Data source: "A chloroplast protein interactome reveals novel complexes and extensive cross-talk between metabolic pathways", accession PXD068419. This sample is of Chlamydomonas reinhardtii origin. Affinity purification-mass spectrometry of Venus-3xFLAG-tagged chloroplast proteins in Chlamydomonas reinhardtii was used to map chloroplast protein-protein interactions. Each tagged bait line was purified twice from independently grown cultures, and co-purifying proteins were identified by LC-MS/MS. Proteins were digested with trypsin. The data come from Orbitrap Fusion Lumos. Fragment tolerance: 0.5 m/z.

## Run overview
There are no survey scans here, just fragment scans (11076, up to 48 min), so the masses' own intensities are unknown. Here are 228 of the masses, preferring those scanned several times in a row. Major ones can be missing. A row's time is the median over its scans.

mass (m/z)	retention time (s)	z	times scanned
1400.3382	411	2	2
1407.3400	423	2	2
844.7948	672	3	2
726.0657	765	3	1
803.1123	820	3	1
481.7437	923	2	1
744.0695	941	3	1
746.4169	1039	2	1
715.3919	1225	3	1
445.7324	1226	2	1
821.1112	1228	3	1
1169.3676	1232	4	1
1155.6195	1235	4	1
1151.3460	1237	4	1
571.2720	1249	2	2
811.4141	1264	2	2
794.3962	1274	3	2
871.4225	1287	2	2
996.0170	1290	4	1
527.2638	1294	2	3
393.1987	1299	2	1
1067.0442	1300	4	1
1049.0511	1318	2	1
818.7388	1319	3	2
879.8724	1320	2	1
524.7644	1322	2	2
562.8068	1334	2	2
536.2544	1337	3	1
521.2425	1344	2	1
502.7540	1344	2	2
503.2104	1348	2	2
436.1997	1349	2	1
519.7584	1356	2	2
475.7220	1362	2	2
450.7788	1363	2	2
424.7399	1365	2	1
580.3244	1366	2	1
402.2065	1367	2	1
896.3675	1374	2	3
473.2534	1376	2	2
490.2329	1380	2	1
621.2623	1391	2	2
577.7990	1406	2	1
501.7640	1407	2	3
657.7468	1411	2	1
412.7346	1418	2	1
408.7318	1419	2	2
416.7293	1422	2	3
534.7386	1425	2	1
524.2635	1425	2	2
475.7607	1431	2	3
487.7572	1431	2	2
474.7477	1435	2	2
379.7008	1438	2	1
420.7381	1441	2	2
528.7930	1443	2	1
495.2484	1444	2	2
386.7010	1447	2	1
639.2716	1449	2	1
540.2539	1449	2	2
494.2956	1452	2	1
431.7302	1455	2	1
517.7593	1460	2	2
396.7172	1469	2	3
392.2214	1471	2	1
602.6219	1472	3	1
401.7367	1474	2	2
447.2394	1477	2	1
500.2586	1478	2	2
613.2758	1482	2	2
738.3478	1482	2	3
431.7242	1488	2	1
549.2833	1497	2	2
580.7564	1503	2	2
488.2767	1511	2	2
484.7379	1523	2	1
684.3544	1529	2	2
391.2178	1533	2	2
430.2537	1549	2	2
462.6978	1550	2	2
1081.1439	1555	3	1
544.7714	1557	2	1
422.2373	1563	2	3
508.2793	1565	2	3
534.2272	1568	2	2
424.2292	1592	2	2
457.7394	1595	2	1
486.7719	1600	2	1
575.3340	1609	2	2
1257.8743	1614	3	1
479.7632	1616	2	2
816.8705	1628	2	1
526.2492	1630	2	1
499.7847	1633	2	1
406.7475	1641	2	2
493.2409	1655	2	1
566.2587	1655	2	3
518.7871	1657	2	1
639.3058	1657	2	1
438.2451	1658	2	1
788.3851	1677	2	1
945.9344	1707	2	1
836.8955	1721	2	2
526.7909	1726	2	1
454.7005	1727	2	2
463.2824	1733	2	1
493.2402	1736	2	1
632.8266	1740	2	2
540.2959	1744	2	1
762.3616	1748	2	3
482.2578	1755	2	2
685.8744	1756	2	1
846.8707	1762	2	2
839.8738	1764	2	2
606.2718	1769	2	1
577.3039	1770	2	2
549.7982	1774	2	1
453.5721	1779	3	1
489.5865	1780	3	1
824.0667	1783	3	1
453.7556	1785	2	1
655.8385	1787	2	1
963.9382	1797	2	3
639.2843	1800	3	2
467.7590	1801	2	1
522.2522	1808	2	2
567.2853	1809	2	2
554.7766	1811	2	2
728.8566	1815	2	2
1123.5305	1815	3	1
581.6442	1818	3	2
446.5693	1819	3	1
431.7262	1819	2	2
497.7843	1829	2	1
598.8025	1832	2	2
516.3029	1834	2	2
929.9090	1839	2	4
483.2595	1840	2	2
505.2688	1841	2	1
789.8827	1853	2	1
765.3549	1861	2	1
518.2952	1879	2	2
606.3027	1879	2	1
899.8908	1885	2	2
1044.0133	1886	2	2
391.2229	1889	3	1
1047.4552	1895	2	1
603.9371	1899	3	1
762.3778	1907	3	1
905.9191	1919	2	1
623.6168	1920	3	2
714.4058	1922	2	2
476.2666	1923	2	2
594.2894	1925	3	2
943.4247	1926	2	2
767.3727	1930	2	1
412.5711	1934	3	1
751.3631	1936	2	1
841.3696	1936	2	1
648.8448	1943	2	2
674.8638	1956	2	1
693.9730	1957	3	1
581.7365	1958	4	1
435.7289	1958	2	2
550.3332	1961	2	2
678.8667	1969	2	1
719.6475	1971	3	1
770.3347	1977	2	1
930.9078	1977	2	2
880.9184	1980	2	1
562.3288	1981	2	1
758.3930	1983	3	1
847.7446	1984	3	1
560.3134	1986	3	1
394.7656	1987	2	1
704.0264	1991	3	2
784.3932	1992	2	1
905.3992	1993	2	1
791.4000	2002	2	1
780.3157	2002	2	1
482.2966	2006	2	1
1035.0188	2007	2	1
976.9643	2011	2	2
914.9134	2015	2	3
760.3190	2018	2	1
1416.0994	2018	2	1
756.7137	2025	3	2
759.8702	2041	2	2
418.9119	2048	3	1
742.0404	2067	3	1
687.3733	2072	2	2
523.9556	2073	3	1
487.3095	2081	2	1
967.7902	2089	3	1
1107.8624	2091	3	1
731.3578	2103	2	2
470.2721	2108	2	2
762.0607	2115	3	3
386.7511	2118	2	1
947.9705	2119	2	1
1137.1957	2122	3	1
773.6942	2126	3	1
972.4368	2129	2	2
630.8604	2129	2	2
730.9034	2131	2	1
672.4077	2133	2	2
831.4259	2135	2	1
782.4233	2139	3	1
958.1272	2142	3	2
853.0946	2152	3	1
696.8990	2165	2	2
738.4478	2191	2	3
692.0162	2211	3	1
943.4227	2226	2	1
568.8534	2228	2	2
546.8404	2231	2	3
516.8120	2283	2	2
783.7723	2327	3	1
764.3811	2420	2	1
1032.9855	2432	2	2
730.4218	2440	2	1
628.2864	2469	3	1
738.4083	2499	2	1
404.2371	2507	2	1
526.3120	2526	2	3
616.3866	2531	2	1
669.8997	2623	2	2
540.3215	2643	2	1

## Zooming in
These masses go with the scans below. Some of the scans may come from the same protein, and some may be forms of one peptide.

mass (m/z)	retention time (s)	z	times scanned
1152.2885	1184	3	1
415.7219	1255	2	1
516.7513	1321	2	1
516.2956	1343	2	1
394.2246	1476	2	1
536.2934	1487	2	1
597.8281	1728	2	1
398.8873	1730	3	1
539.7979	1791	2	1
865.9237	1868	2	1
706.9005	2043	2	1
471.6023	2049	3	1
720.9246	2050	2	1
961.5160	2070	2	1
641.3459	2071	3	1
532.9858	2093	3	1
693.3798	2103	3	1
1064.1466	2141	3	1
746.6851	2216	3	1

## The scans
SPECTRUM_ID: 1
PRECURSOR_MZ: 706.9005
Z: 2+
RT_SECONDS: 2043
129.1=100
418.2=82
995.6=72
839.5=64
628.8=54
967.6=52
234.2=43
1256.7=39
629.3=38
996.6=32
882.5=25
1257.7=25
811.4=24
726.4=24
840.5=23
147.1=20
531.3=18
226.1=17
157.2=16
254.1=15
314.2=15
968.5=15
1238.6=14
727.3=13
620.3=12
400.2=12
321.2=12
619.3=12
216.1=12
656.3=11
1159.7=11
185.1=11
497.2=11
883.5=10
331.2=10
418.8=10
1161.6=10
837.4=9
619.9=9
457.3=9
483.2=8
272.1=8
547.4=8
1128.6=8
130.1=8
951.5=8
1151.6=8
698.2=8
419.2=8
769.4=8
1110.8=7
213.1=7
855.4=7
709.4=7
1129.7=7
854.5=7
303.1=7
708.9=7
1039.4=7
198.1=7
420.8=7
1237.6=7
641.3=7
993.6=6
Explained peaks: a2 (129.1), y4 (418.2), b9 (995.6), y11++ (628.8), a9 (967.6), y2 (234.2), y11 (1256.7), b9 iso1 (996.6), b8 (882.5), y11 iso1 (1257.7), y1 (147.1), y5 (531.3), a3 (226.1), b2 (157.2), b3 (254.1), y11-H2O or a12 (1238.6), y4-H2O (400.2), y3 (321.2), y2-H2O (216.1), b6 (656.3), y10 (1159.7), b8 iso1 (883.5), b11-H2O (1161.6), y11-H2O++ (619.9), y8++ (457.3), b5-NH3 (483.2), a11 (1151.6), b7 (769.4), a8 (854.5), y3-H2O (303.1)
Proposed peptide: GVPMDRLLLPSSK
Confidence in the match: 99%
Could also be: none close
Source protein: Uncharacterized protein (CHLRE_16g659950v5, A8J8M5)

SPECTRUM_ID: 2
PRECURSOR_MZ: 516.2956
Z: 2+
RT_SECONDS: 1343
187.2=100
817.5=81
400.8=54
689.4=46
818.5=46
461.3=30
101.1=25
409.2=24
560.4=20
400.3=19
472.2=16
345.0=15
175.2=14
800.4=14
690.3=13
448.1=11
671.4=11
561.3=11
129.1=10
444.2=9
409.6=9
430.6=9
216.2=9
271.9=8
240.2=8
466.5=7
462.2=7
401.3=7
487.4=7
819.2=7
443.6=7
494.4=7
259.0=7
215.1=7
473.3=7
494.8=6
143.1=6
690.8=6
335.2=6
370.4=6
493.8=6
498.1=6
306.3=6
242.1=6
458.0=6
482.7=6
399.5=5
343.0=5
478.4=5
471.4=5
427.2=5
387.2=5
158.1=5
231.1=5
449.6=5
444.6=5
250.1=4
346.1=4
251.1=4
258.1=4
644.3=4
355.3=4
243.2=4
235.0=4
Explained peaks: a2 (187.2), y7 (817.5), y6 (689.4), y7 iso1 (818.5), y4 (461.3), y7++ (409.2), y5 (560.4), y7-H2O++ (400.3), b4 (472.2), y1 (175.2), y7-NH3 (800.4), y6 iso1 (690.3), y6-H2O (671.4), y4-NH3 or a4 (444.2), y5-H2O++ (271.9), y4 iso1 (462.2), b2 (215.1), b4 iso1 (473.3), y1-NH3 (158.1)
Proposed peptide: TLQEVSKAR
Confidence in the match: 98%
Could also be: none close
Source protein: Uncharacterized protein (CHLRE_16g659950v5, A8J8M5)

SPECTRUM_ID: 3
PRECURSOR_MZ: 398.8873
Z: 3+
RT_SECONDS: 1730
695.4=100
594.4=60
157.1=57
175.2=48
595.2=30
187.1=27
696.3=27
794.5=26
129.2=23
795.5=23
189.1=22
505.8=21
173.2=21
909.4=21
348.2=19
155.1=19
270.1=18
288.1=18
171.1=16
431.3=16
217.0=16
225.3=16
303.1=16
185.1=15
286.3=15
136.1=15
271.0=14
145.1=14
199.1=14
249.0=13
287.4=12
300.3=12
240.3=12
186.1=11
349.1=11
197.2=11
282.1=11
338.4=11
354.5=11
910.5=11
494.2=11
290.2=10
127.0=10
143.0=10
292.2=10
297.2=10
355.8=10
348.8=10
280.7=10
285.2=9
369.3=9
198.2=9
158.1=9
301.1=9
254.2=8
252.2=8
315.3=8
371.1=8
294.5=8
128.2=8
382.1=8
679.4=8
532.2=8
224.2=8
Explained peaks: y5 (695.4), y4 (594.4), a2 or y1-H2O (157.1), y1 (175.2), y4 iso1 (595.2), y5 iso1 (696.3), y6 (794.5), y8++ (505.8), y7 (909.4), y5++ (348.2), y3 (431.3), y2 (303.1), b2 (185.1), b3 or y2-NH3 (286.3), immonium Y (136.1), y7 iso1 (910.5), y9-H2O++ (532.2)
Proposed peptide: LATDVTYQKR
Confidence in the match: 99%
Could also be: none close
Source protein: Small ribosomal subunit protein uS17c (CHLRE_02g118950v5, A8JGS2)

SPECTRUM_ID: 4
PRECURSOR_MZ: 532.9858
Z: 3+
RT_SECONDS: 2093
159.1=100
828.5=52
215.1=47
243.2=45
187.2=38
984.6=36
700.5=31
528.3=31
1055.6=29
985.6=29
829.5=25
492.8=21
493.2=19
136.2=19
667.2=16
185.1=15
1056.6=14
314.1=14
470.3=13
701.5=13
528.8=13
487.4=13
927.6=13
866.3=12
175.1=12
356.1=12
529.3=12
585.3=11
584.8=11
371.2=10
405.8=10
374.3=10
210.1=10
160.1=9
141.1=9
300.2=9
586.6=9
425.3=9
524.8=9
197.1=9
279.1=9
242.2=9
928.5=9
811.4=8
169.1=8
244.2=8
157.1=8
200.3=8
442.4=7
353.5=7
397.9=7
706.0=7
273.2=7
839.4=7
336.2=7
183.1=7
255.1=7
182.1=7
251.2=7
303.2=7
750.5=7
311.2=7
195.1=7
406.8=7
Explained peaks: a2 (159.1), y7 (828.5), b4++ (215.1), b2 (187.2), y9 (984.6), y6 (700.5), y10++ (528.3), y10 (1055.6), y9 iso1 (985.6), y7 iso1 (829.5), y9++ (492.8), y10 iso1 (1056.6), y4-NH3 (470.3), y6 iso1 (701.5), y4 (487.4), y8 (927.6), y1 (175.1), y11++ (584.8), y3 (374.3), b3 (300.2), y8 iso1 (928.5), b2-H2O (169.1), y1-H2O (157.1), y13++ (706.0), y2 (303.2)
Proposed peptide: SVLELAGVQNVLAKR
Confidence in the match: 99%
Could also be: none close
Source protein: Uncharacterized protein (CHLRE_16g659950v5, A8J8M5)

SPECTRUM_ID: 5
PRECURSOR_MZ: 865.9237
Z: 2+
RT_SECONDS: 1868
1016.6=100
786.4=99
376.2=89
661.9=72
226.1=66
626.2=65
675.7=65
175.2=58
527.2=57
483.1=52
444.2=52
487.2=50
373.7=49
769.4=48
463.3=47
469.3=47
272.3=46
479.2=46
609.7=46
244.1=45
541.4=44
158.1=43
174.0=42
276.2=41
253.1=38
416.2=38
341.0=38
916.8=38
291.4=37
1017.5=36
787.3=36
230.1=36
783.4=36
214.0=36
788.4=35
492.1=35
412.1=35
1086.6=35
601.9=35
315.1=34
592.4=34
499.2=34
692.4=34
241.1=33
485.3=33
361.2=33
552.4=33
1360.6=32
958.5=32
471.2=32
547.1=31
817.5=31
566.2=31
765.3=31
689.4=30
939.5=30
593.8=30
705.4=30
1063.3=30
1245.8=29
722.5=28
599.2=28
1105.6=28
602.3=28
Explained peaks: nothing assigned
Proposed peptide: no confident match

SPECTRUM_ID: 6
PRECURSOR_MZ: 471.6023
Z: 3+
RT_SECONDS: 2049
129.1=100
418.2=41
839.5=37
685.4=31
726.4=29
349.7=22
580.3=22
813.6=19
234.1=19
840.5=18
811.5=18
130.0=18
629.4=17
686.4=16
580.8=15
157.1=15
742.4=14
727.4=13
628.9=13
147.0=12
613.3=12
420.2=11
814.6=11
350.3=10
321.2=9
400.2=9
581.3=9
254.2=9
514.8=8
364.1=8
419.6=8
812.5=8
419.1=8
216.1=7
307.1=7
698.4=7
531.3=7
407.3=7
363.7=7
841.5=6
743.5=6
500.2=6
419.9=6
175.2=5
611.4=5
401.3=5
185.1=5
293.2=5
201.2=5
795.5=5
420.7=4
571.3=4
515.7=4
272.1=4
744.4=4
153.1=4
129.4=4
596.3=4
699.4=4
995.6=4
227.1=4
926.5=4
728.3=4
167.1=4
The same neutral mass as scan 1, at another charge and at about the same time. Recurring here: that scan's b3, b9, y1, y2, y3, y4, y5 and y11++.
Explained peaks: a2 or y1-H2O (129.1), y4 (418.2), y10++ (580.3), y2 (234.1), b2 (157.1), y11++ (628.9), y1 (147.0), y3 (321.2), y4-H2O (400.2), b3 (254.2), y9++ (514.8), y11+++ (419.6), y4 iso1 (419.1), y2-H2O (216.1), y5 (531.3), b5 (500.2), y10-H2O++ (571.3), b9 (995.6)
Proposed peptide: GVPMDRLLLPSSK
Confidence in the match: 98%
Could also be: none close
Source protein: Uncharacterized protein (CHLRE_16g659950v5, A8J8M5)

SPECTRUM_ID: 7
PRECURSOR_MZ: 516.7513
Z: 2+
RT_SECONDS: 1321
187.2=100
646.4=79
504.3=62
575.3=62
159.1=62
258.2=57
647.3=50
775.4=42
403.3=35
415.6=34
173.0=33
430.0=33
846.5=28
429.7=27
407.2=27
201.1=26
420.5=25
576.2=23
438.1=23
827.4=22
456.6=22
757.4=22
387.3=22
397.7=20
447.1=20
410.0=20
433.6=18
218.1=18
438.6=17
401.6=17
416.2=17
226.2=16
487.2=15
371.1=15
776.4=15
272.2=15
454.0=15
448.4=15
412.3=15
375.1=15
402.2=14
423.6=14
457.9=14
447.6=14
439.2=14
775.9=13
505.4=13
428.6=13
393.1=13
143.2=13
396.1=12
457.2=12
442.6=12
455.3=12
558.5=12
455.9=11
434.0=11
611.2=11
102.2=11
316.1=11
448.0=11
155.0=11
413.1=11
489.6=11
Explained peaks: b2 (187.2), y7 (646.4), y5 (504.3), y6 (575.3), a2 (159.1), b3 (258.2), y8 (775.4), y4 (403.3), y9 (846.5), y2-NH3 (201.1), y6 iso1 (576.2), y8-H2O (757.4), b4 (387.3), y2 (218.1), y5 iso1 (505.4)
Proposed peptide: DAAEAATGQAK
Confidence in the match: 99%
Could also be: none close
Source protein: Ocp3 (OCP3, B0F9V8)

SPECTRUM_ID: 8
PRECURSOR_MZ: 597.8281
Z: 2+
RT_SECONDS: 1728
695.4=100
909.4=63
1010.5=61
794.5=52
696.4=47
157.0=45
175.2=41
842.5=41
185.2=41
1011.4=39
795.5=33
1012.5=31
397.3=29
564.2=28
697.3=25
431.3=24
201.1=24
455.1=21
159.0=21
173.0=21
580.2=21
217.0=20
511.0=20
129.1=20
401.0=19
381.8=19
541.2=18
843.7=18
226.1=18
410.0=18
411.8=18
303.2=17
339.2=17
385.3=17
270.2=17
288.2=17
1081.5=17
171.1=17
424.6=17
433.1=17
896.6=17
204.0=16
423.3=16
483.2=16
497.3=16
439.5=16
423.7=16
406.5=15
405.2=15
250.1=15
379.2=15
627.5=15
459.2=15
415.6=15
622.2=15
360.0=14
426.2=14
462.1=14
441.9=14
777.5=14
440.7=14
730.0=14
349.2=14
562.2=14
Same neutral mass as scan 3, at another charge and at about the same time. Recurring here: that scan's b2, y1, y2, y3, y5, y6 and y7.
Explained peaks: y5 (695.4), y7 (909.4), y8 (1010.5), y6 (794.5), y5 iso1 (696.4), a2 or y1-H2O (157.0), y1 (175.2), b2 (185.2), y8 iso1 (1011.4), y6 iso1 (795.5), y3 (431.3), y2 (303.2), y9 (1081.5), y6-NH3 (777.5)
Proposed peptide: LATDVTYQKR
Confidence in the match: 99%
Could also be: none close
Source protein: Small ribosomal subunit protein uS17c (CHLRE_02g118950v5, A8JGS2)

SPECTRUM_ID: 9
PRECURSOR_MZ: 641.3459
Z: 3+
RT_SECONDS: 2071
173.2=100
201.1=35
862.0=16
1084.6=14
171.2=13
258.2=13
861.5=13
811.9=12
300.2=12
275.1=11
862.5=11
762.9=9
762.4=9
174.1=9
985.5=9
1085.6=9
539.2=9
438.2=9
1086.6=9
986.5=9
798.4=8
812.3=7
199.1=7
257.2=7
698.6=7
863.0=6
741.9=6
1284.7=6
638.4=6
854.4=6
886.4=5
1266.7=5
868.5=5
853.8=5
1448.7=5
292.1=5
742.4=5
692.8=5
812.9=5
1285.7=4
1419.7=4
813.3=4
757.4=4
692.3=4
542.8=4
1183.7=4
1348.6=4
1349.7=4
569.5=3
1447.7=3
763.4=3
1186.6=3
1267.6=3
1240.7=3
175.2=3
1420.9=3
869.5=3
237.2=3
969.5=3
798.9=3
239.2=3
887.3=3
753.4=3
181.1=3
Explained peaks: a2 (173.2), b2 (201.1), y2-NH3 (258.2), y15++ (861.5), y14++ (811.9), b3 (300.2), y2 (275.1), y13++ (762.4), y4 (539.2), y3 (438.2), y2-H2O (257.2), b12 (1284.7), y5 (638.4), y7 (854.4), b12-H2O (1266.7), b12 iso1 (1285.7), b13++ (692.3), b12-H2O iso1 (1267.6), y6 (753.4)
Proposed peptide: TVVVEAERLATDVTYQK
Confidence in the match: 99%
Could also be: none close
Source protein: Small ribosomal subunit protein uS17c (CHLRE_02g118950v5, A8JGS2)

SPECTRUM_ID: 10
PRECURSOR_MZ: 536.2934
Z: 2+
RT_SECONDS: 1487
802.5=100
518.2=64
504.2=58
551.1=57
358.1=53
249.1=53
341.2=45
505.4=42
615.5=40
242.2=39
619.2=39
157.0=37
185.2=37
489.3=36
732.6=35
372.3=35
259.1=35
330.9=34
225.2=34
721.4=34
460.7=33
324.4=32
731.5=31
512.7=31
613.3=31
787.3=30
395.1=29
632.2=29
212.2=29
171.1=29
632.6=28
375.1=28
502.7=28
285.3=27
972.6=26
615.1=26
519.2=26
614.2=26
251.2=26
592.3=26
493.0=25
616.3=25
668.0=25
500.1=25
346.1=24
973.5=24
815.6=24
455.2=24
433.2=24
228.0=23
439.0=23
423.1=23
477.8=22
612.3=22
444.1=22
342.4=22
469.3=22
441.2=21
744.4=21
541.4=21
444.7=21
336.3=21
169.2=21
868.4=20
Explained peaks: y8 (802.5), y5 (504.2), b4 (341.2), a3 (242.2), b2 (157.0), y7 (731.5), y6 (632.2), y4 (375.1), y10 (972.6), b9 (868.4)
Proposed peptide: VGLAVQEGNGK
Confidence in the match: 99%
Could also be: none close
Source protein: Uncharacterized protein (CHLRE_17g734450v5, A8IW44)

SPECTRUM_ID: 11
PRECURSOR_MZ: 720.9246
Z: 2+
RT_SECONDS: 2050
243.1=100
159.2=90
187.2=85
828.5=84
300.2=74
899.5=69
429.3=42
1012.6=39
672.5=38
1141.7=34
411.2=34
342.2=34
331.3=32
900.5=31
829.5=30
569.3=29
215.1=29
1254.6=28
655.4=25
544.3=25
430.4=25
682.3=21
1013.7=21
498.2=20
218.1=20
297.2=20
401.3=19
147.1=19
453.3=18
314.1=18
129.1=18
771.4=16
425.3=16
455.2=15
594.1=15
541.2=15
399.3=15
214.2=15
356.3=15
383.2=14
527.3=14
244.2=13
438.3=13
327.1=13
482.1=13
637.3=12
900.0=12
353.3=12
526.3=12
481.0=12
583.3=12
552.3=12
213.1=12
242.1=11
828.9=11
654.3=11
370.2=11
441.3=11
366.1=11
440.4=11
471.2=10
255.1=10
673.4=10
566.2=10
Against scan 4, this peptide measures about 156.10 Da lighter. Shared peaks include that scan's b2 and b3. Shifted by that mass: that scan's y2 to 147.1 (y1 here), y3 to 218.1 (y2 here), y4 to 331.3 (y3 here), y6 to 544.3 (y5 here), y7 to 672.5 (y6 here).
Explained peaks: a2 (159.2), b2 (187.2), y8 (828.5), b3 (300.2), y9 (899.5), b4 (429.3), y10 (1012.6), y6 (672.5), y11 (1141.7), b4-H2O (411.2), y3 (331.3), y6-NH3 (655.4), y5 (544.3), y4 (430.4), y10 iso1 (1013.7), y2 (218.1), a4 (401.3), y1 (147.1), y1-H2O (129.1), y7 (771.4), y5-NH3 (527.3), y5-H2O (526.3), y6-H2O (654.3), y6 iso1 (673.4)
Proposed peptide: SVLELAGVQNVLAK
Confidence in the match: 99%
Could also be: none close
Source protein: Uncharacterized protein (CHLRE_16g659950v5, A8J8M5)

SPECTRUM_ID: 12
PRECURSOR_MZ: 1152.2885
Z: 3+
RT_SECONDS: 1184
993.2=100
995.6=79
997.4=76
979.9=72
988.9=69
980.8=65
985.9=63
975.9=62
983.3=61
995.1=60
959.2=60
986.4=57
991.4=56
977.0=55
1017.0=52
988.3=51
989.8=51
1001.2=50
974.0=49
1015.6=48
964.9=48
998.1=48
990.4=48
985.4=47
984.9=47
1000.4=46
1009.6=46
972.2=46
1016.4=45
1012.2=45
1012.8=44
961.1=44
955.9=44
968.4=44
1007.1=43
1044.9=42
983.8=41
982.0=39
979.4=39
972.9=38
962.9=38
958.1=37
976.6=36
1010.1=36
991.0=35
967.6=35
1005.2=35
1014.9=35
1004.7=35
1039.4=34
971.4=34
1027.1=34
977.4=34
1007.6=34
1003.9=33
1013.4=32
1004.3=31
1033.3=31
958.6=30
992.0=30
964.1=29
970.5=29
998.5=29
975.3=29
Explained peaks: nothing assigned
Proposed peptide: unassigned

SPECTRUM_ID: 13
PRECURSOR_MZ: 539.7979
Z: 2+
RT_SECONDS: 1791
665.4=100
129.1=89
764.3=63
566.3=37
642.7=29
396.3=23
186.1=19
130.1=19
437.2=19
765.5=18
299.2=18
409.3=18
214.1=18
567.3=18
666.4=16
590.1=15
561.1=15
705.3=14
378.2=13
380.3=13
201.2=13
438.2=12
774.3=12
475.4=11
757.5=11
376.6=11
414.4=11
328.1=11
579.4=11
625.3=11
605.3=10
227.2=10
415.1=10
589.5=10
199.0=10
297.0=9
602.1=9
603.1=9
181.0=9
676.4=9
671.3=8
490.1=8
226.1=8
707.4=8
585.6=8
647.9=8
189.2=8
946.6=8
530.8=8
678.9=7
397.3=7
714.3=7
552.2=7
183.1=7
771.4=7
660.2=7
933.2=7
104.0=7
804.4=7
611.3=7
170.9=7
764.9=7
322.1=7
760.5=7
Explained peaks: y5 (665.4), y6 (764.3), y4 (566.3), b4-H2O (396.3), y3 (437.2), y4 iso1 (567.3), y5 iso1 (666.4), y8++ (475.4), b6-NH3 (625.3), p-H2O++ (530.8)
Proposed peptide: EGKVVEVYR
Confidence in the match: 99%
Could also be: none close
Source protein: Uncharacterized protein (CHLRE_01g040000v5, A8HMG7)

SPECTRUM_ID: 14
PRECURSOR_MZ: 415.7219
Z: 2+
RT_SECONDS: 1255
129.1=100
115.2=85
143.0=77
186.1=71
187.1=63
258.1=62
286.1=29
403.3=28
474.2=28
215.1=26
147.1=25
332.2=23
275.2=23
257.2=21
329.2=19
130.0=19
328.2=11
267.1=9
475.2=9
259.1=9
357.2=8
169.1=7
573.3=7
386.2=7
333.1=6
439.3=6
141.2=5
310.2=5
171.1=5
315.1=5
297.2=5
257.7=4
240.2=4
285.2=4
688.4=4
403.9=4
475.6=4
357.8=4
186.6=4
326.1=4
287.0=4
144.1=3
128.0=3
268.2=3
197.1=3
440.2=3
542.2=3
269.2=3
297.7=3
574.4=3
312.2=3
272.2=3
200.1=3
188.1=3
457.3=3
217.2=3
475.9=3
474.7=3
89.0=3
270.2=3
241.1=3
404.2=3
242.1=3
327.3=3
Explained peaks: y1-H2O (129.1), a2 (115.2), b2 (143.0), b3 (258.1), y4 (403.3), y5 (474.2), y1 (147.1), y3 (332.2), y2 (275.2), y2-H2O (257.2), b4 (357.2), y6 (573.3), y4-NH3 (386.2), y3-NH3 (315.1), b3-H2O (240.2), y7 (688.4), y6 iso1 (574.4), y5-NH3 (457.3)
Proposed peptide: AADVAAGKQ
Confidence in the match: 98%
Could also be: none close
Source protein: Uncharacterized protein (CHLRE_17g734450v5, A8IW44)

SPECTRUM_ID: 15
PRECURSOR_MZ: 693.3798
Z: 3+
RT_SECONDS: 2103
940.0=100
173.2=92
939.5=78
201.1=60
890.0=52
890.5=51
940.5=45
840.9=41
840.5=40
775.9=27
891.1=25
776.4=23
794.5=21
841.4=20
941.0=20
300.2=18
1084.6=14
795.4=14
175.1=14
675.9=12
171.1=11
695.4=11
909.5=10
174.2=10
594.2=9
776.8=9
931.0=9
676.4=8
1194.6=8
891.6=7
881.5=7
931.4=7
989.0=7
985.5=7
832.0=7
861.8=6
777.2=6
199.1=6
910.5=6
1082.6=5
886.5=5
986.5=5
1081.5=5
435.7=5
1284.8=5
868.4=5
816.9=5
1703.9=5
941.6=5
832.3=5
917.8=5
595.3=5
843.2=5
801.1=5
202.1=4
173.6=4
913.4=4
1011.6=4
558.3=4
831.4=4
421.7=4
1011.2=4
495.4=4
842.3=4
Against scan 9, this peptide measures about 156.10 Da heavier. Shared peaks include scan 9's b2, b3 and b12. Shifted by that mass, divided by the ion's charge: scan 9's y4 to 695.4 (y5 here), y5 to 794.5 (y6 here), y6 to 909.5 (y7 here), y14++ to 890.0 (y15++ here), y15++ to 939.5 (y16++ here).
Explained peaks: a2 (173.2), y16++ (939.5), b2 (201.1), y15++ (890.0), y14++ (840.9), y13++ (775.9), y6 (794.5), b3 (300.2), y1 (175.1), y11++ (675.9), y5 (695.4), y7 (909.5), y10 (1194.6), y17++ (989.0), y7 iso1 (910.5), y9 (1081.5), b12 (1284.8)
Proposed peptide: TVVVEAERLATDVTYQKR
Confidence in the match: 99%
Could also be: none close
Source protein: Small ribosomal subunit protein uS17c (CHLRE_02g118950v5, A8JGS2)

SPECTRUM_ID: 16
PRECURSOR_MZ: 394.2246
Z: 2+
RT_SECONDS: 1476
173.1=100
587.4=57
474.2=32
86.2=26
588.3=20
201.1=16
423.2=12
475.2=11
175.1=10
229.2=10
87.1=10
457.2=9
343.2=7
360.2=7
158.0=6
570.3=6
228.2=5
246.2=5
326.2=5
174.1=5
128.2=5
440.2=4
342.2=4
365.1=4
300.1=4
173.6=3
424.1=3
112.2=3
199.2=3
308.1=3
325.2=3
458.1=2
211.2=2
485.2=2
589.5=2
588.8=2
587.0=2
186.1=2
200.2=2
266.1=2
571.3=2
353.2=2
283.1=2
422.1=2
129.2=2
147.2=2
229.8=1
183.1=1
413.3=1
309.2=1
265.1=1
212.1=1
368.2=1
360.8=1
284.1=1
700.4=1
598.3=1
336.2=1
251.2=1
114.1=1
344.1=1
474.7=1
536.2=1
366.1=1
Explained peaks: a2 (173.1), y5 (587.4), y4 (474.2), immonium L/I (86.2), y5 iso1 (588.3), b2 (201.1), y1 (175.1), y2-NH3 (229.2), y4-NH3 (457.2), y3-NH3 (343.2), y3 (360.2), y1-NH3 (158.0), y5-NH3 (570.3), y2-H2O (228.2), y2 (246.2), y3-H2O (342.2), y4-NH3 iso1 (458.1), y5-NH3 iso1 (571.3)
Proposed peptide: SLLNNAR
Confidence in the match: 99%
Could also be: none close
Source protein: Uncharacterized protein (CHLRE_16g659950v5, A8J8M5)

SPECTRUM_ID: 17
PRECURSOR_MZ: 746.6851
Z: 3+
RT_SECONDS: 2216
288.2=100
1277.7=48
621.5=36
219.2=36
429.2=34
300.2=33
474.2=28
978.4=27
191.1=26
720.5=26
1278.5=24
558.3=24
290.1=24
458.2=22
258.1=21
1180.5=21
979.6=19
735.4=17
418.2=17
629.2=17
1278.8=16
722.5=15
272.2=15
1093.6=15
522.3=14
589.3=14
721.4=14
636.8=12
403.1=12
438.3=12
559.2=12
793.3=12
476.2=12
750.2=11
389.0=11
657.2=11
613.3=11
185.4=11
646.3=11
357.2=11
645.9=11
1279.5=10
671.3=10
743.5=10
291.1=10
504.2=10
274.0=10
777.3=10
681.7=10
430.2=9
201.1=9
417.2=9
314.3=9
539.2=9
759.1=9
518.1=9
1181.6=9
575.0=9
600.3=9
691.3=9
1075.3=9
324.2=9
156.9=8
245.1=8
Explained peaks: y2 (288.2), y11 (1277.7), y5 (621.5), b2 (219.2), y4 (474.2), y8 (978.4), a2 (191.1), y6 (720.5), y11 iso1 (1278.5), b3 (290.1), b5-H2O (458.2), y10 (1180.5), y8 iso1 (979.6), b3-H2O (272.2), y9 (1093.6), y6 iso1 (721.4), y3 (403.1), b5 (476.2), b8 (777.3), b2-H2O (201.1), y10 iso1 (1181.6)
Proposed peptide: SMAADVMAALPSDEEVFADLR
Confidence in the match: 99%
Could also be: none close
Source protein: Uncharacterized protein (CHLRE_16g659950v5, A8J8M5)

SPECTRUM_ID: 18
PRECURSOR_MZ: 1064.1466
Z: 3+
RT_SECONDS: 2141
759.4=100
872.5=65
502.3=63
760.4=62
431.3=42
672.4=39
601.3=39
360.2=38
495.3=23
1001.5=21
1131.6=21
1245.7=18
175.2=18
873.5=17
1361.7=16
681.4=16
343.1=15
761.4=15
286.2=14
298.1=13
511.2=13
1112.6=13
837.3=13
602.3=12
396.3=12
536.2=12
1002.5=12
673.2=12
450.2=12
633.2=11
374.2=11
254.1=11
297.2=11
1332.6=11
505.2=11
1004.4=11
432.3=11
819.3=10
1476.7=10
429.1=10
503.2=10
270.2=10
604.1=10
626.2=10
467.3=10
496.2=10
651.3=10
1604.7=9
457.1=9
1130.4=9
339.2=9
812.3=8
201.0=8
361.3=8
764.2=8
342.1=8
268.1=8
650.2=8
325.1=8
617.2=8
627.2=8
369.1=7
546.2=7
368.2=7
Explained peaks: y9 (759.4), y10 (872.5), y6 (502.3), y9 iso1 (760.4), y5 (431.3), y8 (672.4), y7 (601.3), y4 (360.2), b6 (495.3), y11 (1001.5), y13 (1245.7), y1 (175.2), y10 iso1 (873.5), b7 (681.4), y4-NH3 (343.1), y3-NH3 (286.2), y12-H2O (1112.6), y7 iso1 (602.3), b5 (396.3), y11 iso1 (1002.5), a4 (297.2), y5 iso1 (432.3), y6 iso1 (503.2), a6 (467.3), b6 iso1 (496.2), y16 (1604.7), y4 iso1 (361.3), b4 (325.1), a5 (368.2)
Proposed peptide: AVGPAVWDWM[Oxidation]SDIAAEDDDEEISAVAAGGAR
Confidence in the match: 98%
Could also be: none close
Source protein: Uncharacterized protein (CHLRE_16g659950v5, A8J8M5)

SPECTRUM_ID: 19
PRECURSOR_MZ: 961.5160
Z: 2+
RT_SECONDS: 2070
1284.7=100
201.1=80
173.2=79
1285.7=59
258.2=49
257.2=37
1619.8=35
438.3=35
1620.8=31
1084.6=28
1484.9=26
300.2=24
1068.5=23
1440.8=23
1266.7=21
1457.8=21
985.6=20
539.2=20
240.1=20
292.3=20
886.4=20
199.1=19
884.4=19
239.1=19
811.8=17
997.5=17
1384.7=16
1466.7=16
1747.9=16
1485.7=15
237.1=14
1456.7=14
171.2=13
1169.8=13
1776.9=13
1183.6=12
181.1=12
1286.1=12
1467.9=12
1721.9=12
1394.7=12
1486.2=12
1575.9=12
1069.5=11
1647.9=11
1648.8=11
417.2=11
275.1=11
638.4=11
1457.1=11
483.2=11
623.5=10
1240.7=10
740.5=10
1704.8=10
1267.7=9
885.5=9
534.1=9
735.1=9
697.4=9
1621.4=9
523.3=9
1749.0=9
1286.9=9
The same neutral mass as scan 9, in a different charge state and at about the same time. Shared peaks include that scan's b2, b3, b12, y2, y3, y4, y5 and y14++.
Explained peaks: b12 (1284.7), b2 (201.1), a2 (173.2), b12 iso1 (1285.7), y2-NH3 (258.2), y2-H2O (257.2), a15 (1619.8), y3 (438.3), b14 (1484.9), b3 (300.2), b10 (1068.5), b12-H2O (1266.7), y4 (539.2), b8 (884.4), y14++ (811.8), b9 (997.5), a16 (1747.9), b14 iso1 (1485.7), y15 (1721.9), y12 (1394.7), b10 iso1 (1069.5), b15 (1647.9), b15 iso1 (1648.8), y2 (275.1), y5 (638.4), y15-NH3 (1704.8), b8 iso1 (885.5)
Proposed peptide: TVVVEAERLATDVTYQK
Confidence in the match: 99%
Could also be: none close
Source protein: Small ribosomal subunit protein uS17c (CHLRE_02g118950v5, A8JGS2)

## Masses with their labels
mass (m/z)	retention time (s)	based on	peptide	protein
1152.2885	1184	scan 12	unknown	-
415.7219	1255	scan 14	AADVAAGKQ	Uncharacterized protein (A8IW44)
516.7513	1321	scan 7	DAAEAATGQAK	OCP3
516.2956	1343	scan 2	TLQEVSKAR	Uncharacterized protein (A8J8M5)
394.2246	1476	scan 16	SLLNNAR	Uncharacterized protein (A8J8M5)
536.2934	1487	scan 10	VGLAVQEGNGK	Uncharacterized protein (A8IW44)
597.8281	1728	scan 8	LATDVTYQKR	Small ribosomal subunit protein uS17c (A8JGS2)
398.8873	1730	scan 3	LATDVTYQKR	Small ribosomal subunit protein uS17c (A8JGS2)
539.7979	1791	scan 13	EGKVVEVYR	Uncharacterized protein (A8HMG7)
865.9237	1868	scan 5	unknown	-
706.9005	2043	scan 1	GVPMDRLLLPSSK	Uncharacterized protein (A8J8M5)
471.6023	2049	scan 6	GVPMDRLLLPSSK	Uncharacterized protein (A8J8M5)
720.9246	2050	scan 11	SVLELAGVQNVLAK	Uncharacterized protein (A8J8M5)
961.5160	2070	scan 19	TVVVEAERLATDVTYQK	Small ribosomal subunit protein uS17c (A8JGS2)
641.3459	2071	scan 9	TVVVEAERLATDVTYQK	Small ribosomal subunit protein uS17c (A8JGS2)
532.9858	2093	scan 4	SVLELAGVQNVLAKR	Uncharacterized protein (A8J8M5)
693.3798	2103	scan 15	TVVVEAERLATDVTYQKR	Small ribosomal subunit protein uS17c (A8JGS2)
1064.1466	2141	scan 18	AVGPAVWDWM[Oxidation]SDIAAEDDDEEISAVAAGGAR	Uncharacterized protein (A8J8M5)
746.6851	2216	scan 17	SMAADVMAALPSDEEVFADLR	Uncharacterized protein (A8J8M5)

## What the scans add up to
- Scans 1, 2, 4, 6, 11, 16, 17 and 18: 7 peptides of Uncharacterized protein (CHLRE_16g659950v5, A8J8M5). These scans cover residues 198-249, 616-630, 635-641 and 652-673 of its 673 residues.
- Scans 3, 8, 9, 15 and 19: 3 peptides of Small ribosomal subunit protein uS17c (CHLRE_02g118950v5, A8JGS2). These scans cover residues 42-59 of its 105 residues.
- Scans 10 and 14: 2 peptides of Uncharacterized protein (CHLRE_17g734450v5, A8IW44). These scans cover residues 54-64 and 145-153 of its 153 residues.